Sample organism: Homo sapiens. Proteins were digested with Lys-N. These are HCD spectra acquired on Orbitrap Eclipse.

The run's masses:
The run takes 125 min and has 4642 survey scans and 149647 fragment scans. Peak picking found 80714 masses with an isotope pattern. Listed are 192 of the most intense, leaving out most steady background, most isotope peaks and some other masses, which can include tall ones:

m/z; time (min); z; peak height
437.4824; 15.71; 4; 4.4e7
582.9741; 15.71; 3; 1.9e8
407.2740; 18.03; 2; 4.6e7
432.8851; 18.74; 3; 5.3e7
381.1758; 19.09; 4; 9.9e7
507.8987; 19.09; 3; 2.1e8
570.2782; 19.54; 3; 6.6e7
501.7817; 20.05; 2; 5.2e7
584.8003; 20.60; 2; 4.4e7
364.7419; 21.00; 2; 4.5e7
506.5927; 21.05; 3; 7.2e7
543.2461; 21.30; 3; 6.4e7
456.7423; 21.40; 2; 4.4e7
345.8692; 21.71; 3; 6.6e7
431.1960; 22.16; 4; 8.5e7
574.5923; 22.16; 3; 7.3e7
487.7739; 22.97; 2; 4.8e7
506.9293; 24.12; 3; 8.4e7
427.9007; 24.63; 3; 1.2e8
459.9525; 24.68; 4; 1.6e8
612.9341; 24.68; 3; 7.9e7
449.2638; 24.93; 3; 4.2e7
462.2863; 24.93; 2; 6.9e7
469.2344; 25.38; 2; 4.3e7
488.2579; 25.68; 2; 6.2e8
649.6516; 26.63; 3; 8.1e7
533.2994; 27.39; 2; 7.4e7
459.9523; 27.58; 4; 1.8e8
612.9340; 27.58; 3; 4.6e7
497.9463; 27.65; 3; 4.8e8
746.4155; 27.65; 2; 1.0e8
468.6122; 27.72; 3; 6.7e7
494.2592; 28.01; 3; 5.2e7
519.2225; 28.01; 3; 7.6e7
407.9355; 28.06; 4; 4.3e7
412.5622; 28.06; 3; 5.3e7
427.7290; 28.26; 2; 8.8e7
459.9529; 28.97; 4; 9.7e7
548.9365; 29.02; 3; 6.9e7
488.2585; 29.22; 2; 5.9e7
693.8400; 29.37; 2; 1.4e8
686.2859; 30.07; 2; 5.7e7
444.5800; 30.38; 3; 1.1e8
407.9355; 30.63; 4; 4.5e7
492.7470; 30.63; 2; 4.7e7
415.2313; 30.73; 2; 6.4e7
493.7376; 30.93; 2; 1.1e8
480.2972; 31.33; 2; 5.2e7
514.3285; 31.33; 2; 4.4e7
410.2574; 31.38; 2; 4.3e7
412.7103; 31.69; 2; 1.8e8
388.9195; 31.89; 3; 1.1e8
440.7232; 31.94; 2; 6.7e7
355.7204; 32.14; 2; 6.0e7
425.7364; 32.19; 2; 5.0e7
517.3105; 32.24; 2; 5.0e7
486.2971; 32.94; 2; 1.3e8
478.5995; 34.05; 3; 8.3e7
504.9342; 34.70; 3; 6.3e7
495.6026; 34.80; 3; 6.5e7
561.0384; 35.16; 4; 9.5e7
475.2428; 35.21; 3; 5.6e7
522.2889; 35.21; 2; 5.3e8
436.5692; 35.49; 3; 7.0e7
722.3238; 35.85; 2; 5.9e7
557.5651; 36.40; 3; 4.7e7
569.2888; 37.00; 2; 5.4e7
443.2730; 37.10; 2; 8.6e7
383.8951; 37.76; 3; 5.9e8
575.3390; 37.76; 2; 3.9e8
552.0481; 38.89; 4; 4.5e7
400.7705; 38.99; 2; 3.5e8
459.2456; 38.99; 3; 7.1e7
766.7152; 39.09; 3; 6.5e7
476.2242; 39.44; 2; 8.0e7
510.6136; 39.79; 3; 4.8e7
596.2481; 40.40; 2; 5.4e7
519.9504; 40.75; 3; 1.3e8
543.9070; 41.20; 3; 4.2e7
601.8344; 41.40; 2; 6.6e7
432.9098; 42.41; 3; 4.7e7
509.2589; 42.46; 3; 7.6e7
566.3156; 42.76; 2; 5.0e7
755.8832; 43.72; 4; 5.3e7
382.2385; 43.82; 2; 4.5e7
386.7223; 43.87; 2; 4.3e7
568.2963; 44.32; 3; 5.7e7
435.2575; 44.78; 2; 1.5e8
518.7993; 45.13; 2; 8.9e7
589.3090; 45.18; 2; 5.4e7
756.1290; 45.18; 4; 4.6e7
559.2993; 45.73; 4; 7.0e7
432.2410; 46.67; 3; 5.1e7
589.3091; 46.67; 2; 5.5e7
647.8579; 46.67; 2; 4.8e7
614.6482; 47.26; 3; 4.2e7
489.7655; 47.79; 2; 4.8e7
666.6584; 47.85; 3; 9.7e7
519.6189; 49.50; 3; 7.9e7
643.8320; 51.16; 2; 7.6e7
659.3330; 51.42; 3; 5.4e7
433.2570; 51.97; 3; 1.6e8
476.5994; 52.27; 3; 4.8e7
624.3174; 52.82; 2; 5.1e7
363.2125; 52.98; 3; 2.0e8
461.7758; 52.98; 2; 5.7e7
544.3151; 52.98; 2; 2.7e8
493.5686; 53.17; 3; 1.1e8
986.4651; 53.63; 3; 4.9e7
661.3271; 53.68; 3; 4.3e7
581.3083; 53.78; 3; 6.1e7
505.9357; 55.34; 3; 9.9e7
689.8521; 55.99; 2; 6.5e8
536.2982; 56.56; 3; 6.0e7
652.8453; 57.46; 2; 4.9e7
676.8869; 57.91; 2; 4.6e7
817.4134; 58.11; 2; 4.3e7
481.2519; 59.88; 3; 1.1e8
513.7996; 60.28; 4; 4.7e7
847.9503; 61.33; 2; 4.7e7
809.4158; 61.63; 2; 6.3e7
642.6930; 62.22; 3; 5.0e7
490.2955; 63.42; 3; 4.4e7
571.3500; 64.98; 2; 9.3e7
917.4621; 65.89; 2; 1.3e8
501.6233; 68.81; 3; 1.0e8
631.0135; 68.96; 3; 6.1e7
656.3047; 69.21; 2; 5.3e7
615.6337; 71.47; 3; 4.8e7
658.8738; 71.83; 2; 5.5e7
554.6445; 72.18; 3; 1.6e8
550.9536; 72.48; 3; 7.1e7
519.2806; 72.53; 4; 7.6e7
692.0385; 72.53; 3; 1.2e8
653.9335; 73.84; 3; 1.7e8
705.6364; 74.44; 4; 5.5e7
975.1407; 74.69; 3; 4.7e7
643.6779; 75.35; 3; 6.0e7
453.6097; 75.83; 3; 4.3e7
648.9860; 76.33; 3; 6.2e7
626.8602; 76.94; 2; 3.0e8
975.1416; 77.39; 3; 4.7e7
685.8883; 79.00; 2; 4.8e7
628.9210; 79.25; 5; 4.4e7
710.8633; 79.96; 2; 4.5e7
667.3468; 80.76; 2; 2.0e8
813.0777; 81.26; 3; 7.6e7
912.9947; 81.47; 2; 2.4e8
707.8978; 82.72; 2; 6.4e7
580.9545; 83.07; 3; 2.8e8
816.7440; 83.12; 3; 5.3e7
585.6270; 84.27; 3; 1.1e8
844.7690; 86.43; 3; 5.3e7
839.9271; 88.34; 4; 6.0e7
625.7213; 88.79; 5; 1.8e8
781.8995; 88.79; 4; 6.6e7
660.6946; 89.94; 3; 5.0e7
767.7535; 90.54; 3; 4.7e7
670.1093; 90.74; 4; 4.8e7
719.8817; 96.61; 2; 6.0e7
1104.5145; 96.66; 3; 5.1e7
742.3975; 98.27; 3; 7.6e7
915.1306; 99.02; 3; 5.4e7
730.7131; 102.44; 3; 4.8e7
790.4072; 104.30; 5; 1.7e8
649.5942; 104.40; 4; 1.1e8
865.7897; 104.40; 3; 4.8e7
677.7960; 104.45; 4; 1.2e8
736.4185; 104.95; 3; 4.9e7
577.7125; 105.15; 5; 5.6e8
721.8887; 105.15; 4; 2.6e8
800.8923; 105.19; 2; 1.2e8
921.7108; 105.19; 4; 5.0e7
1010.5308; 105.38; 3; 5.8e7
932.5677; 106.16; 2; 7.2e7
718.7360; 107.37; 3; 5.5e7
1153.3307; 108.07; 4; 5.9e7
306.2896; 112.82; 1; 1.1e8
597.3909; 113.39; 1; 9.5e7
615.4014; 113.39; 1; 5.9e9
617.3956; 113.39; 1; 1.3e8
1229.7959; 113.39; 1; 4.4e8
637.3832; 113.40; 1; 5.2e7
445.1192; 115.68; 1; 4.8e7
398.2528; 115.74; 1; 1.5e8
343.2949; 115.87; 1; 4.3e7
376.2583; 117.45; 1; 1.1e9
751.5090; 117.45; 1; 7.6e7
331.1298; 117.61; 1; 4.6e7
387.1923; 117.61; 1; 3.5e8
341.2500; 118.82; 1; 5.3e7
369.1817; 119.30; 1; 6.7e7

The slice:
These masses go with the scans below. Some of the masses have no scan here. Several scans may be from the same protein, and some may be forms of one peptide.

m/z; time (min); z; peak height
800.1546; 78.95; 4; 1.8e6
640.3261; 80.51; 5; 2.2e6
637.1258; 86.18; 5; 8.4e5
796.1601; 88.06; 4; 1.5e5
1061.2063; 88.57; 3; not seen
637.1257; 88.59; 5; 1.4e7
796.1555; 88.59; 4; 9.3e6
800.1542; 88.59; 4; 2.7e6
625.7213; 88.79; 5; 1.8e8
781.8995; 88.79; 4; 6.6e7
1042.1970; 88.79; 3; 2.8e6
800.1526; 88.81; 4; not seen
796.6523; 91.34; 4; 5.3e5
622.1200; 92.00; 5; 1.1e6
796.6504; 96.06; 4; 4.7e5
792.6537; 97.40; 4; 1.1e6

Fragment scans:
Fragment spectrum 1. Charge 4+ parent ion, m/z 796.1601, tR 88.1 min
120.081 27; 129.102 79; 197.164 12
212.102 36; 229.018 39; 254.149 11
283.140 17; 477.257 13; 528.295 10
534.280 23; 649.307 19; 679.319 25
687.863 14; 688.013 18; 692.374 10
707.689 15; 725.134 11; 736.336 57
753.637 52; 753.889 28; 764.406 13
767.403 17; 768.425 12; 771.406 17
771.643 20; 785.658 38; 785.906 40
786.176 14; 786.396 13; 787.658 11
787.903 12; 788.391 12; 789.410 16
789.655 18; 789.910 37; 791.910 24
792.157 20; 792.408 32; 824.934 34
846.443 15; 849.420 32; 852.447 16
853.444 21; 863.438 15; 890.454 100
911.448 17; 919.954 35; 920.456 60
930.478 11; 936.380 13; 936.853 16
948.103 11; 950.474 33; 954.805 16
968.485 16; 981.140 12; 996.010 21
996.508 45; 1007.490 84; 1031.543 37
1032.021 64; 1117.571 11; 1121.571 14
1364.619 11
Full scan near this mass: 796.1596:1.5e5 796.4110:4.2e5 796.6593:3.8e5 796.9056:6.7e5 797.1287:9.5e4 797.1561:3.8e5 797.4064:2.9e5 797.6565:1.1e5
Best hit: KKVADALTNAVAHVDDMPNALSALSDLH[Carbamidomethyl]AH
Assignment confidence: 15%
Alternative assignments: KKVADALTNAVAHVDDMPNALSALSDLHAH[Carbamidomethyl] [15%]; KKVADALTNAVAHVDDMPNALSALSD[Carbamidomethyl]LHAH [10%]
Localization is not certain.
Annotation (first sequence): 129.102 b2 2+; 283.140 internal PNA; 534.280 y4; 649.307 y5; 688.013 b20 3+; 736.336 y6; 824.934 b16 2+; 849.420 y7; 890.454 b17 2+; 920.456 y8; 930.478 b18-NH3 2+; 996.010 b19 2+; 996.508 b19 2+ 13C; 1007.490 y9

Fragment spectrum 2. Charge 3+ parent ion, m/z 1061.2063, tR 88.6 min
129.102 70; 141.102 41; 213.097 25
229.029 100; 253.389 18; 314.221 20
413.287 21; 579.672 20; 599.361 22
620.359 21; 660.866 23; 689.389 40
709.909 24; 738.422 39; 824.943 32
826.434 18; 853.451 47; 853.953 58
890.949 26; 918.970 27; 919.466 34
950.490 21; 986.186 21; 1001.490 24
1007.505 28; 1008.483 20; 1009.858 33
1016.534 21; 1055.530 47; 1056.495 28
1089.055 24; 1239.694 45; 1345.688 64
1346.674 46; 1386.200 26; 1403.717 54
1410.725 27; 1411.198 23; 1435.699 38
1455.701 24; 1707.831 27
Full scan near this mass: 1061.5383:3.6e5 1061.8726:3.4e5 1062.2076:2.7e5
Best hit: KK[Carbamidomethyl]VADALTNAVAHVDDMPNALSALSDLHAH
Assignment confidence: 25%
Alternative assignments: [Carbamidomethyl]-KKVADALTNAVAHVDDMPNALSALSDLHAH [10%]
Localization is not certain.
Annotation (first sequence): 314.221 b2; 413.287 b3; 599.361 b5; 620.359 b12 2+; 738.422 b14 2+; 853.451 b16 2+; 853.953 b16 2+ 13C; 918.970 b17 2+; 919.466 b17 2+ 13C; 1055.530 precursor-NH3 3+; 1239.694 b12; 1345.688 y13

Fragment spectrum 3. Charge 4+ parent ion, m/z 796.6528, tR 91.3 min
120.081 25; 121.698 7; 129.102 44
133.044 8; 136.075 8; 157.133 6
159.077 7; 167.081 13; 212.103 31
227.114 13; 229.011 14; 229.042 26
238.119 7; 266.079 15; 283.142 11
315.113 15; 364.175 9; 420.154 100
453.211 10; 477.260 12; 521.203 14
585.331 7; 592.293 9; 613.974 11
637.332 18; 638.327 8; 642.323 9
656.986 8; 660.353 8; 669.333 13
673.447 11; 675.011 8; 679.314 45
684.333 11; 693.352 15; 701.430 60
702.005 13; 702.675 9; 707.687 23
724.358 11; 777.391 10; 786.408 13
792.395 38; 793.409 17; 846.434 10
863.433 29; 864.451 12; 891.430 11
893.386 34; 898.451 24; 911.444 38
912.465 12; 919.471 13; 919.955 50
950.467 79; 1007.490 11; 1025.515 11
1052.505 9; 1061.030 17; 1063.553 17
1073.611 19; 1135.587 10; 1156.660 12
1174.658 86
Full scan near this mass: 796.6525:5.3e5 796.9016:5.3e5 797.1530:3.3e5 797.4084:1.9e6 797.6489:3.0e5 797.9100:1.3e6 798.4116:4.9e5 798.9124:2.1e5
Best hit: KK[Carbamyl]VADALTNAVAHVDDM[Oxidation]PNALSALSDLHAH
Assignment confidence: 25%
Alternative assignments: [Carbamyl]-KKVADALTNAVAHVDDM[Oxidation]PNALSALSDLHAH [5%]
Localization is not certain.
Annotation (first sequence): 227.114 y2; 283.142 internal PNA; 364.175 y3; 453.211 internal SDLH; 477.260 y4; 585.331 b5; 592.293 y5; 679.314 y6; 707.687 b20 3+; 792.395 y7; 846.434 b16 2+; 863.433 y8; 911.444 b17-NH3 2+; 919.955 b17 2+; 950.467 y9; 1025.515 b19 2+; 1052.505 b20-NH3 2+; 1061.030 b20 2+; 1063.553 y10

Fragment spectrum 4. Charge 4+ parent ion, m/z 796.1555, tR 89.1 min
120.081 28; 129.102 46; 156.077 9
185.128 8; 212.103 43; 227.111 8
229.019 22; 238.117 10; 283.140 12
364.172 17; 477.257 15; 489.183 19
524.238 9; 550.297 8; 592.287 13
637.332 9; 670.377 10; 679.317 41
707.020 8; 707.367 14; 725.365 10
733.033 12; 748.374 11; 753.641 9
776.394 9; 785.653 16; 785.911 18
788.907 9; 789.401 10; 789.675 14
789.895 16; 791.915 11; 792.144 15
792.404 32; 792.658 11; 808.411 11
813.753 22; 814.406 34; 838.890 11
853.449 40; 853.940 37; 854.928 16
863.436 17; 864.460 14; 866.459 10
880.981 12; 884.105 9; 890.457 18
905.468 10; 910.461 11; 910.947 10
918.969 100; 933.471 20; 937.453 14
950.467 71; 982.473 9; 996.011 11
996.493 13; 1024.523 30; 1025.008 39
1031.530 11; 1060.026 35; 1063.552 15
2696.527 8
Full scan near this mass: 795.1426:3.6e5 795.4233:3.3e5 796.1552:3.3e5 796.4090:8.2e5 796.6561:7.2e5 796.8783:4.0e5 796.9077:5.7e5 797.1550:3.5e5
Best hit: KK[Carbamidomethyl]VADALTNAVAHVDDMPNALSALSDLHAH
Assignment confidence: 20%
Alternative assignments: KKVAD[Carbamidomethyl]ALTNAVAHVDDMPNALSALSDLHAH [20%]; KKVADALTNAVAH[Carbamidomethyl]VDDMPNALSALSDLHAH [15%]; KKVADALTNAVAHVD[Carbamidomethyl]DMPNALSALSDLHAH [5%]
Localization is not certain.
Annotation (first sequence): 156.077 y1; 227.111 y2; 283.140 internal PNA; 364.172 y3; 477.257 y4; 592.287 y5; 670.377 b6; 679.317 y6; 707.020 b20 3+; 791.915 precursor-NH3 4+; 792.404 y7; 853.449 b16 2+; 863.436 y8; 910.461 b17-NH3 2+; 918.969 b17 2+; 950.467 y9; 1024.523 b19 2+; 1060.026 b20 2+; 1063.552 y10

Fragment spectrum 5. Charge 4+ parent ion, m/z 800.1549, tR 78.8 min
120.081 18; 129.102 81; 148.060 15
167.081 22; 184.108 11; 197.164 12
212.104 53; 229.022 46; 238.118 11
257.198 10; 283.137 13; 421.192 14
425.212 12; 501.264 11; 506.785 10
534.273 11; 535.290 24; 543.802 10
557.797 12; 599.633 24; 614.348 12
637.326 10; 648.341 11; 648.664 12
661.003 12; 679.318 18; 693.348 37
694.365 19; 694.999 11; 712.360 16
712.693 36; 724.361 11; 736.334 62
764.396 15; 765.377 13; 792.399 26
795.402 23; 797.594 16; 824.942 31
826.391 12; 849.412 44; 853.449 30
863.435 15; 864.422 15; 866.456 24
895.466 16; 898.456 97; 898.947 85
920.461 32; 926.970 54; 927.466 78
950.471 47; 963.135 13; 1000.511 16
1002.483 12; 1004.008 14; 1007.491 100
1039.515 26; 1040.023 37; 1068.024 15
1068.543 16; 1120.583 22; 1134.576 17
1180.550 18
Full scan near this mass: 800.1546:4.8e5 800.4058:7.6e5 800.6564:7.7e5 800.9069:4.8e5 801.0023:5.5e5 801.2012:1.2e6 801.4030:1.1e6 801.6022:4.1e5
Best hit: KKVADALTNAVAHVDDM[Oxidation]PNALSALSDLH[Carbamidomethyl]AH
Assignment confidence: 20%
Alternative assignments: KKVADALTNAVAHVDDM[Oxidation]PNALSALSDLHAH[Carbamidomethyl] [20%]
Localization is not certain.
Annotation (first sequence): 129.102 b2 2+; 257.198 b2; 283.137 internal PNA; 421.192 y3; 425.212 y7 2+; 506.785 b10 2+; 534.273 y4; 693.348 b20 3+; 736.334 y6; 824.942 b16 2+; 849.412 y7; 898.456 b17 2+; 920.461 y8; 1004.008 b19 2+; 1007.491 y9; 1039.515 b20 2+; 1040.023 b20 2+ 13C; 1120.583 y10

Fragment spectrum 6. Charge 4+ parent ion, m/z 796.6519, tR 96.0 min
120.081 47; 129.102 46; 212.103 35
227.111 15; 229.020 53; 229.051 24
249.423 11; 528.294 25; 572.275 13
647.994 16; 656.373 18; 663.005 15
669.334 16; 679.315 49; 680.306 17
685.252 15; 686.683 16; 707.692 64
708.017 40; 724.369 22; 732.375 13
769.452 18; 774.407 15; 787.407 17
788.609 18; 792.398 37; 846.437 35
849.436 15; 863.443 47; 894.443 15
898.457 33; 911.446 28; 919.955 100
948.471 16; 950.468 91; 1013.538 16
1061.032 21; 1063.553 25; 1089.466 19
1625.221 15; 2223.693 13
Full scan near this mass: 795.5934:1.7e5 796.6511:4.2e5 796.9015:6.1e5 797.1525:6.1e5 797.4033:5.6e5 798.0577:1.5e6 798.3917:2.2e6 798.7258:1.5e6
Best hit: KK[Carbamyl]VADALTNAVAHVDDM[Oxidation]PNALSALSDLHAH
Assignment confidence: 30%
Alternative assignments: [Carbamyl]-KKVADALTNAVAHVDDM[Oxidation]PNALSALSDLHAH [5%]
Localization is not certain.
Annotation (first sequence): 212.103 internal PN; 227.111 y2; 528.294 b10 2+; 656.373 b6; 679.315 y6; 707.692 b20 3+; 769.452 b7; 792.398 y7; 846.437 b16 2+; 863.443 y8; 911.446 b17-NH3 2+; 919.955 b17 2+; 950.468 y9; 1061.032 b20 2+; 1063.553 y10

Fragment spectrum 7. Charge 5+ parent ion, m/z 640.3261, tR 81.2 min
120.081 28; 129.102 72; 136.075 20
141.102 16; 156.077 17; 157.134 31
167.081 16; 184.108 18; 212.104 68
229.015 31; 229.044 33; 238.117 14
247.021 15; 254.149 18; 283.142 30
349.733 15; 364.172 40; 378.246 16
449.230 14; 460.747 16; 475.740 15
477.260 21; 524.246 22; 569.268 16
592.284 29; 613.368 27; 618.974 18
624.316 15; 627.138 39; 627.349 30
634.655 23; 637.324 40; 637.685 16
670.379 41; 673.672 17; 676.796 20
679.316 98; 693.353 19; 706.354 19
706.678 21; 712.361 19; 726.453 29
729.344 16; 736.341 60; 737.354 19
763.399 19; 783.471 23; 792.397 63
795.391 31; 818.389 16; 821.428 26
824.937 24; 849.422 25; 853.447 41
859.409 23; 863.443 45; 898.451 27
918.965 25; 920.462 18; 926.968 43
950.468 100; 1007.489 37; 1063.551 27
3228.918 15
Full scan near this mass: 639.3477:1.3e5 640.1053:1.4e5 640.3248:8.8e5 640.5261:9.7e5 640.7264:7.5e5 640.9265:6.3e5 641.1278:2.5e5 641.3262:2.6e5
Best hit: KKVADALTNAVAH[Carbamidomethyl]VDDM[Oxidation]PNALSALSDLHAH
Assignment confidence: 15%
Alternative assignments: KKVADALTNAVAHVD[Carbamidomethyl]DM[Oxidation]PNALSALSDLHAH [5%]; KKVADALTNAVAHVDD[Carbamidomethyl]M[Oxidation]PNALSALSDLHAH [5%]
Localization is not certain.
Annotation (first sequence): 129.102 b2 2+; 156.077 y1; 283.142 internal PNA; 364.172 y3; 449.230 y13 3+; 475.740 y9 2+; 477.260 y4; 592.284 y5; 613.368 b6; 679.316 y6; 712.361 b20 3+; 726.453 b7; 729.344 y20 3+; 792.397 y7; 853.447 b16 2+; 863.443 y8; 926.968 b17 2+; 950.468 y9; 1063.551 y10

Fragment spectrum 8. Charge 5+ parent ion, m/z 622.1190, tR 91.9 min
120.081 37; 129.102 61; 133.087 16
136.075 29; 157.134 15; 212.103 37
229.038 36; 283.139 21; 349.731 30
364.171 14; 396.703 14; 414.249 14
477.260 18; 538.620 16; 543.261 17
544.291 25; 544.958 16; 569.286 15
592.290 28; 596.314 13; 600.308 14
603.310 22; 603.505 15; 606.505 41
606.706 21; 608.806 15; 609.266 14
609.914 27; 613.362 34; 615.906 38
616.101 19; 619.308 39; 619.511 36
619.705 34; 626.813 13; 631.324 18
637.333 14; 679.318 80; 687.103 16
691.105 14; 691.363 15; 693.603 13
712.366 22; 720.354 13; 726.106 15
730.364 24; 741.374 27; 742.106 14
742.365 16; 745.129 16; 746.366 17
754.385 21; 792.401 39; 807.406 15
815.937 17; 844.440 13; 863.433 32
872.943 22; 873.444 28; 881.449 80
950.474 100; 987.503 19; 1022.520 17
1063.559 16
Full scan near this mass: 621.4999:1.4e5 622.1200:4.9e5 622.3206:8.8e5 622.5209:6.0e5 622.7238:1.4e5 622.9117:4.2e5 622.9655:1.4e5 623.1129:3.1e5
Best hit: KKVADALT[Dehydrated]NAVAHVDDMPNALSALSDLHAH
Assignment confidence: 15%
Alternative assignments: KKVADALTNAVAHVD[Dehydrated]DMPNALSALSDLHAH [10%]; KKVADALTNAVAHVDD[Dehydrated]MPNALSALSDLHAH [10%]
Localization is not certain.
Annotation (first sequence): 129.102 b2 2+; 283.139 internal PNA; 364.171 y3; 396.703 y7 2+; 477.260 y4; 544.291 b16 3+; 592.290 y5; 613.362 b6; 679.318 y6; 730.364 y14-NH3 2+; 792.401 y7; 807.406 b16-NH3 2+; 815.937 b16 2+; 863.433 y8; 872.943 b17-NH3 2+; 873.444 b17-NH3 2+ 13C; 881.449 b17 2+; 950.474 y9; 1022.520 b20 2+; 1063.559 y10

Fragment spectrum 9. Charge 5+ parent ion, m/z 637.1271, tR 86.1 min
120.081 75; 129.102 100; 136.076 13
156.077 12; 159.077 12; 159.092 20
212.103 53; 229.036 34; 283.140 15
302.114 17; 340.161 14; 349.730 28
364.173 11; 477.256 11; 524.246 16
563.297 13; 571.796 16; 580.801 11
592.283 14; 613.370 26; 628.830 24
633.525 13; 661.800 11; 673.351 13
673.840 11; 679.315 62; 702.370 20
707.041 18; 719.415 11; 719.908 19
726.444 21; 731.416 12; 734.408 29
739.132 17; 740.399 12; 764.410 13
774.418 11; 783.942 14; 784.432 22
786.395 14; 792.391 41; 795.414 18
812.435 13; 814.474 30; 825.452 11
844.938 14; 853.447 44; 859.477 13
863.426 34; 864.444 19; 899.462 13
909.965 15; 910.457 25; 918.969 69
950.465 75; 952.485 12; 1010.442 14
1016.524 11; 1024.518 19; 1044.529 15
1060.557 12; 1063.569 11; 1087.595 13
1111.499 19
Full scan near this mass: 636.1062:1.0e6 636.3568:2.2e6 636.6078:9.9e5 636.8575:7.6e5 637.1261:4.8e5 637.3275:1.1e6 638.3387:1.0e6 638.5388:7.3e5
Best hit: KKVADALTNAVAH[Carbamidomethyl]VDDMPNALSALSDLHAH
Assignment confidence: 40%
Alternative assignments: KKVADALTNAVAHVD[Carbamidomethyl]DMPNALSALSDLHAH [15%]; KKVADALTNAVAHVDD[Carbamidomethyl]MPNALSALSDLHAH [15%]
Localization is not certain.
Annotation (first sequence): 129.102 b2 2+; 156.077 y1; 159.077 internal SA; 212.103 internal PN; 283.140 internal PNA; 340.161 y6 2+; 364.173 y3; 477.256 y4; 592.283 y5; 613.370 b6; 633.525 precursor-H2O 5+; 673.351 y13 2+; 679.315 y6; 726.444 b7; 792.391 y7; 844.938 b16-NH3 2+; 853.447 b16 2+; 863.426 y8; 909.965 b17-H2O 2+; 910.457 b17-NH3 2+; 918.969 b17 2+; 950.465 y9; 1024.518 b19 2+

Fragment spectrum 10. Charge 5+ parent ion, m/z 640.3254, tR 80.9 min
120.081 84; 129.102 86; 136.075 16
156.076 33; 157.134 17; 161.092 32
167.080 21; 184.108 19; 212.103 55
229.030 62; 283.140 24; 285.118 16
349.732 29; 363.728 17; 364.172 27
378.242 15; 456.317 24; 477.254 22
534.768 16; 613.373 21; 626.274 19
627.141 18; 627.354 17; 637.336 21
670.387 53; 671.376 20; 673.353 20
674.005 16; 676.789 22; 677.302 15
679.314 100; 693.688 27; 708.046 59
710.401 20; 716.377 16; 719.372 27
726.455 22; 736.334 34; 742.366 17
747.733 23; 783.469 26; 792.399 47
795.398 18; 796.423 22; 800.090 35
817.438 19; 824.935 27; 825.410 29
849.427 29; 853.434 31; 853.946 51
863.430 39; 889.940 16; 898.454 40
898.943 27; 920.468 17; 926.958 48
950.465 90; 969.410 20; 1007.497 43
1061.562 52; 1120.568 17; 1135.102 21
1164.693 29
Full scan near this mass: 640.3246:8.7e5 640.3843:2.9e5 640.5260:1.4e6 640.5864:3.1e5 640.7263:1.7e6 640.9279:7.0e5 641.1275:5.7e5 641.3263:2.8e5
Best hit: KK[Carbamidomethyl]VADALTNAVAHVDDM[Oxidation]PNALSALSDLHAH
Assignment confidence: 10%
Alternative assignments: KKVAD[Carbamidomethyl]ALTNAVAHVDDM[Oxidation]PNALSALSDLHAH [10%]; KKVADALTNAVAH[Carbamidomethyl]VDDM[Oxidation]PNALSALSDLHAH [10%]
Localization is not certain.
Annotation (first sequence): 156.076 y1; 283.140 internal PNA; 364.172 y3; 477.254 y4; 670.387 b6; 673.353 y13 2+; 679.314 y6; 783.469 b7; 792.399 y7; 853.434 b16 2+; 863.430 y8; 926.958 b17 2+; 950.465 y9

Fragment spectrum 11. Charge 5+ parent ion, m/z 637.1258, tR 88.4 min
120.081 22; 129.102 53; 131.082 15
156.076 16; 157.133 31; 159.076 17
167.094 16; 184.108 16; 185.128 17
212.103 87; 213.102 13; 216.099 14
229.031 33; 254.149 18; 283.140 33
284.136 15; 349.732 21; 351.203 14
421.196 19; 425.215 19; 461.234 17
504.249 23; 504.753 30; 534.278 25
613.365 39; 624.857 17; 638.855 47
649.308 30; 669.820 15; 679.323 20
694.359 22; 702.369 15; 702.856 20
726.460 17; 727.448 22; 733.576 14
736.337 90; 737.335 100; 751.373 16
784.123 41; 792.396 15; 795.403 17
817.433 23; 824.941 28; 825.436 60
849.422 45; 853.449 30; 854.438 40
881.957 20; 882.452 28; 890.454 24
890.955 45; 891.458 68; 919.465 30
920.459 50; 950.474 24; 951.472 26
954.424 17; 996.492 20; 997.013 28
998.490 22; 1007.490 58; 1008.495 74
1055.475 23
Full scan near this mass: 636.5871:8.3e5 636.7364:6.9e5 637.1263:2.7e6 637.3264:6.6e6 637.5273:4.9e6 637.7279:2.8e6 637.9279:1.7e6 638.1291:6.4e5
Best hit: KKVADALTNAVAHVDDMPNALSALSDLHAH[Carbamidomethyl]
Assignment confidence: 35%
Alternative assignments: none close
Annotation: 129.102 b2 2+; 213.102 y1; 283.140 internal PNA; 284.136 y2; 421.196 y3; 425.215 y7 2+; 504.249 y9 2+; 534.278 y4; 613.365 b6; 649.308 y5; 726.460 b7; 736.337 y6; 824.941 b16 2+; 849.422 y7; 890.454 b17 2+; 890.955 b17 2+ 13C; 891.458 b17 2+ 13C2; 920.459 y8; 1007.490 y9; 1008.495 y9 13C

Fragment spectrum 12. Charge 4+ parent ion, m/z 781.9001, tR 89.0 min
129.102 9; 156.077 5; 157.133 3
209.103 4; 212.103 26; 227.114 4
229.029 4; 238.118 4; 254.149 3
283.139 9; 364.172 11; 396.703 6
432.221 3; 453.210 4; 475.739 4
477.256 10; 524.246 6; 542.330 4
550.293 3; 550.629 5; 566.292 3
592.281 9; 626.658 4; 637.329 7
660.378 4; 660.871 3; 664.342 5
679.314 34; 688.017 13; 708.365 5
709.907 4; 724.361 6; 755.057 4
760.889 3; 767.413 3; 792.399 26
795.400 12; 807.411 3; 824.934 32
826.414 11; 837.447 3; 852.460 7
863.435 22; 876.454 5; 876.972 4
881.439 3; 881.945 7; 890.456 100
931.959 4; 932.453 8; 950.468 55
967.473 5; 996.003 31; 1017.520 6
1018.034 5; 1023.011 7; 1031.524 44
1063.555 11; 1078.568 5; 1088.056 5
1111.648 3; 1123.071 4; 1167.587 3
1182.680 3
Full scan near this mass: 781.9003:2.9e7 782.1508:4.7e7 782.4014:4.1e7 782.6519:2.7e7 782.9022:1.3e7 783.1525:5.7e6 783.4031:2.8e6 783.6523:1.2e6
Best hit: KKVADALTNAVAHVDDMPNALSALSDLHAH
Assignment confidence: 99%
Alternative assignments: none close
Annotation: 129.102 b2 2+; 156.077 y1; 209.103 y2-H2O; 212.103 internal PN; 227.114 y2; 283.139 internal PNA; 364.172 y3; 396.703 y7 2+; 432.221 y8 2+; 453.210 internal SDLH; 475.739 y9 2+; 477.256 y4; 542.330 b5; 550.293 b16 3+; 550.629 b16 3+ 13C; 592.281 y5; 660.378 b13 2+; 664.342 b19 3+; 679.314 y6; 688.017 b20 3+; 709.907 b14 2+; 767.413 b15 2+; 792.399 y7; 824.934 b16 2+; 863.435 y8; 881.945 b17-NH3 2+; 890.456 b17 2+; 932.453 y9-H2O; 950.468 y9; 996.003 b19 2+; 1023.011 b20-NH3 2+; 1031.524 b20 2+; 1063.555 y10; 1088.056 b21 2+; 1111.648 b11; 1123.071 b22-NH3 2+; 1182.680 b12

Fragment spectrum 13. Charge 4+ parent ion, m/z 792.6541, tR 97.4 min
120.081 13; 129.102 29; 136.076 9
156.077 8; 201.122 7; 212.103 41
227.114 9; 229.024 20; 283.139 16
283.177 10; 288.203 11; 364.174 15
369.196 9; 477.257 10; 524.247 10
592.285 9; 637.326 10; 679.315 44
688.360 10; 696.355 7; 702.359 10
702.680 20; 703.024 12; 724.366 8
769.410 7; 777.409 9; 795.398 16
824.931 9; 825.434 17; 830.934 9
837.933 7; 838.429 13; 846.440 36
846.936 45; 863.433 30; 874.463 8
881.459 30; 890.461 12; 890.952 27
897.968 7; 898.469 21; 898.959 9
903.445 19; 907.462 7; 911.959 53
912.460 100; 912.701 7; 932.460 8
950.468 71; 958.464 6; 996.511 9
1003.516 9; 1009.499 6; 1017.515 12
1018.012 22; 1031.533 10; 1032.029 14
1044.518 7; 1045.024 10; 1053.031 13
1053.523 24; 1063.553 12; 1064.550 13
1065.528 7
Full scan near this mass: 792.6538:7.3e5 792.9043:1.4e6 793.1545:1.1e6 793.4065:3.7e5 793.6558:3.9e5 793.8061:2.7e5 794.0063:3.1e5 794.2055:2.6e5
Best hit: [Carbamyl]-KKVADALTNAVAHVDDMPNALSALSDLHAH
Assignment confidence: 20%
Alternative assignments: KK[Carbamyl]VADALTNAVAHVDDMPNALSALSDLHAH [10%]
Localization is not certain.
Annotation (first sequence): 156.077 y1; 227.114 y2; 283.139 internal PNA; 283.177 b2-NH3; 364.174 y3; 477.257 y4; 592.285 y5; 679.315 y6; 702.359 b20 3+; 837.933 b16-NH3 2+; 838.429 b16-NH3 2+ 13C; 846.440 b16 2+; 846.936 b16 2+ 13C; 863.433 y8; 911.959 b17 2+; 912.460 b17 2+ 13C; 932.460 y9-H2O; 950.468 y9; 1017.515 b19 2+; 1018.012 b19 2+ 13C; 1044.518 b20-NH3 2+; 1045.024 b20-NH3 2+ 13C; 1053.031 b20 2+; 1063.553 y10; 1064.550 y10 13C

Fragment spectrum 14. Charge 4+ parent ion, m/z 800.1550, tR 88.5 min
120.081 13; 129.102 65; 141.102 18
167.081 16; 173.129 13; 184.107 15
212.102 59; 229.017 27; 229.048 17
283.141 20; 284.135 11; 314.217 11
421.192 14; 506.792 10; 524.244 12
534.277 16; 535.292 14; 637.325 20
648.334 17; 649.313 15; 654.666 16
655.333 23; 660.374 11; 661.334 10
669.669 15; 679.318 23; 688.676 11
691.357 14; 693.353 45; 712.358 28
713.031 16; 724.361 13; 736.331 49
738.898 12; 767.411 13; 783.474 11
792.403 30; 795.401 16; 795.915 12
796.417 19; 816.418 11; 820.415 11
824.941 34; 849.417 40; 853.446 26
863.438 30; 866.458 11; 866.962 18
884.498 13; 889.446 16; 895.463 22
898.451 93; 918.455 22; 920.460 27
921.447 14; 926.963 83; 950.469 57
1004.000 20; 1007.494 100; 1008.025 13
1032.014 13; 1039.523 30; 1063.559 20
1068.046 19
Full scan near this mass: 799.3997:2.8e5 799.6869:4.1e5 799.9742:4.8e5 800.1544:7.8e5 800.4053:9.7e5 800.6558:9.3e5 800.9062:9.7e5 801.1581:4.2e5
Against scan 12, this peptide measures about 73.02 Da heavier. Recurring here: that scan's b2 2+, b13 2+, b15 2+ and b16 2+.
Best hit: KKVADALTNAVAHVDDM[Oxidation]PNALSALSDLHAH[Carbamidomethyl]
Assignment confidence: 70%
Alternative assignments: none close
Annotation: 129.102 b2 2+; 184.107 internal PN-CO; 212.102 internal PN; 283.141 internal PNA; 284.135 y2; 421.192 y3; 506.792 b10 2+; 534.277 y4; 649.313 y5; 660.374 b13 2+; 669.669 b19 3+; 693.353 b20 3+; 736.331 y6; 767.411 b15 2+; 816.418 b16-NH3 2+; 824.941 b16 2+; 849.417 y7; 889.446 b17-H2O 2+; 898.451 b17 2+; 920.460 y8; 1004.000 b19 2+; 1007.494 y9; 1039.523 b20 2+

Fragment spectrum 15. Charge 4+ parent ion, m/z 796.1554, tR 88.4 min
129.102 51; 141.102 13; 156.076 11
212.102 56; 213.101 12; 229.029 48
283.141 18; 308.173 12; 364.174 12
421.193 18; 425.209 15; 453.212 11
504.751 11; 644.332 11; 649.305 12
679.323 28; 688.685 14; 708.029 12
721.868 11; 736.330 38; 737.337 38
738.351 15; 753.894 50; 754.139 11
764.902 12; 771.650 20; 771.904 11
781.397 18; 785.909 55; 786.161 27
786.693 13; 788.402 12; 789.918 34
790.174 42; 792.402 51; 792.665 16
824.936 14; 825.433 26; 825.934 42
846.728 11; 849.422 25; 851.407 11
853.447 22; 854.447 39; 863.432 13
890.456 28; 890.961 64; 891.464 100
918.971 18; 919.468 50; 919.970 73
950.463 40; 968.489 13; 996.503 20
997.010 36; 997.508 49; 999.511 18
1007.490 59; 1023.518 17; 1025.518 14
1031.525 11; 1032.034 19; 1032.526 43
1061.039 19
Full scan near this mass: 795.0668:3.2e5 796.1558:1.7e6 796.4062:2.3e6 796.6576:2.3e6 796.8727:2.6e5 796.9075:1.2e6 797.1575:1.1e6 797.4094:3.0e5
Best hit: KKVADALTNAVAHVDDMPNALSALSDLH[Carbamidomethyl]AH
Assignment confidence: 20%
Alternative assignments: KKVADALTNAVAHVDDMPNALSALSDLHAH[Carbamidomethyl] [10%]; KKVADALTNAVAHVDDMPNALSALSD[Carbamidomethyl]LHAH [5%]
Localization is not certain.
Annotation (first sequence): 129.102 b2 2+; 156.076 y1; 421.193 y3; 425.209 y7 2+; 649.305 y5; 736.330 y6; 824.936 b16 2+; 825.433 b16 2+ 13C; 825.934 b16 2+ 13C2; 849.422 y7; 890.456 b17 2+; 1007.490 y9; 1031.525 b20 2+; 1032.034 b20 2+ 13C

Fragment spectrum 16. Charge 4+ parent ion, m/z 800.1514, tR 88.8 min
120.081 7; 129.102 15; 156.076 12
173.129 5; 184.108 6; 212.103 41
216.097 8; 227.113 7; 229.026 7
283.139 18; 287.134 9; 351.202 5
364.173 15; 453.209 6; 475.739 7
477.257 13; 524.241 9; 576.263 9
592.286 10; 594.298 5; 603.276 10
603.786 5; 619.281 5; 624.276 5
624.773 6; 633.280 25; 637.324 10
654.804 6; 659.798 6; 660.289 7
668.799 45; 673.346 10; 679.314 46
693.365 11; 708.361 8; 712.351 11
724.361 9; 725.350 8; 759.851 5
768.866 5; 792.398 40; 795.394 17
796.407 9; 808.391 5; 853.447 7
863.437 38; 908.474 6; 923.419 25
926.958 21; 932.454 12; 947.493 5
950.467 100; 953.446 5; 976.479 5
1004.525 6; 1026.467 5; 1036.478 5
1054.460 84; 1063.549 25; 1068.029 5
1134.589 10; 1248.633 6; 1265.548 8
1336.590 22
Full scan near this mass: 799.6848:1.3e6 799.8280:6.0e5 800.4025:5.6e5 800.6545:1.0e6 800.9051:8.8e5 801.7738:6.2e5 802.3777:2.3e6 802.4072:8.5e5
Best hit: KKVADALTNAVAH[Carbamidomethyl]VDDM[Oxidation]PNALSALSDLHAH
Assignment confidence: 25%
Alternative assignments: KK[Carbamidomethyl]VADALTNAVAHVDDM[Oxidation]PNALSALSDLHAH [10%]; KKVADALTNAVAHVD[Carbamidomethyl]DM[Oxidation]PNALSALSDLHAH [10%]; KKVADALTNAVAHVDD[Carbamidomethyl]M[Oxidation]PNALSALSDLHAH [10%]
Localization is not certain.
Annotation (first sequence): 129.102 b2 2+; 156.076 y1; 184.108 internal PN-CO; 212.103 internal PN; 216.097 internal TN; 227.113 y2; 283.139 internal PNA; 287.134 internal TNA; 364.173 y3; 453.209 internal SDLH; 475.739 y9 2+; 477.257 y4; 592.286 y5; 673.346 y13 2+; 679.314 y6; 712.351 b20 3+; 792.398 y7; 853.447 b16 2+; 863.437 y8; 926.958 b17 2+; 932.454 y9-H2O; 950.467 y9; 1063.549 y10; 1068.029 b20 2+; 1134.589 y11; 1248.633 y12

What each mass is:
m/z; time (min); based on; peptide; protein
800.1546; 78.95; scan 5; KKVADALTNAVAHVDDM[Oxidation]PNALSALSDLH[Carbamidomethyl]AH (only a guess); HBA1 (or a close relative), if the peptide is right
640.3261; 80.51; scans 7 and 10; KKVADALTNAVAH[Carbamidomethyl]VDDM[Oxidation]PNALSALSDLHAH (only a guess); HBA1 (or a close relative), if the peptide is right
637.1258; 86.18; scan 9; KKVADALTNAVAH[Carbamidomethyl]VDDMPNALSALSDLHAH (only a guess); HBA1 (or a close relative), if the peptide is right
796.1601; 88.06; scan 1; KKVADALTNAVAHVDDMPNALSALSDLH[Carbamidomethyl]AH (only a guess); HBA1 (or a close relative), if the peptide is right
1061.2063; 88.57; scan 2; KK[Carbamidomethyl]VADALTNAVAHVDDMPNALSALSDLHAH (only a guess); HBA1 (or a close relative), if the peptide is right
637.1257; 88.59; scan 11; KKVADALTNAVAHVDDMPNALSALSDLHAH[Carbamidomethyl] (only a guess); HBA1 (or a close relative), if the peptide is right
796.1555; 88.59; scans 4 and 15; KK[Carbamidomethyl]VADALTNAVAHVDDMPNALSALSDLHAH (only a guess); HBA1 (or a close relative), if the peptide is right
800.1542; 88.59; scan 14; KKVADALTNAVAHVDDM[Oxidation]PNALSALSDLHAH[Carbamidomethyl] (uncertain); HBA1 (or a close relative), if the peptide is right
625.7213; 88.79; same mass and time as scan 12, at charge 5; KKVADALTNAVAHVDDMPNALSALSDLHAH; HBA1 (or a close relative)
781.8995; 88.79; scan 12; KKVADALTNAVAHVDDMPNALSALSDLHAH; HBA1 (or a close relative)
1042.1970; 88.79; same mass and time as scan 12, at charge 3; KKVADALTNAVAHVDDMPNALSALSDLHAH; HBA1 (or a close relative)
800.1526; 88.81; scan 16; KKVADALTNAVAH[Carbamidomethyl]VDDM[Oxidation]PNALSALSDLHAH (only a guess); HBA1 (or a close relative), if the peptide is right
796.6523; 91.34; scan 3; KK[Carbamyl]VADALTNAVAHVDDM[Oxidation]PNALSALSDLHAH (only a guess); HBA1 (or a close relative), if the peptide is right
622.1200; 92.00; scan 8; KKVADALT[Dehydrated]NAVAHVDDMPNALSALSDLHAH (only a guess); HBA1 (or a close relative), if the peptide is right
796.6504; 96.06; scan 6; KK[Carbamyl]VADALTNAVAHVDDM[Oxidation]PNALSALSDLHAH (only a guess); HBA1 (or a close relative), if the peptide is right
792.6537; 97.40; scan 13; [Carbamyl]-KKVADALTNAVAHVDDMPNALSALSDLHAH (only a guess); HBA1 (or a close relative), if the peptide is right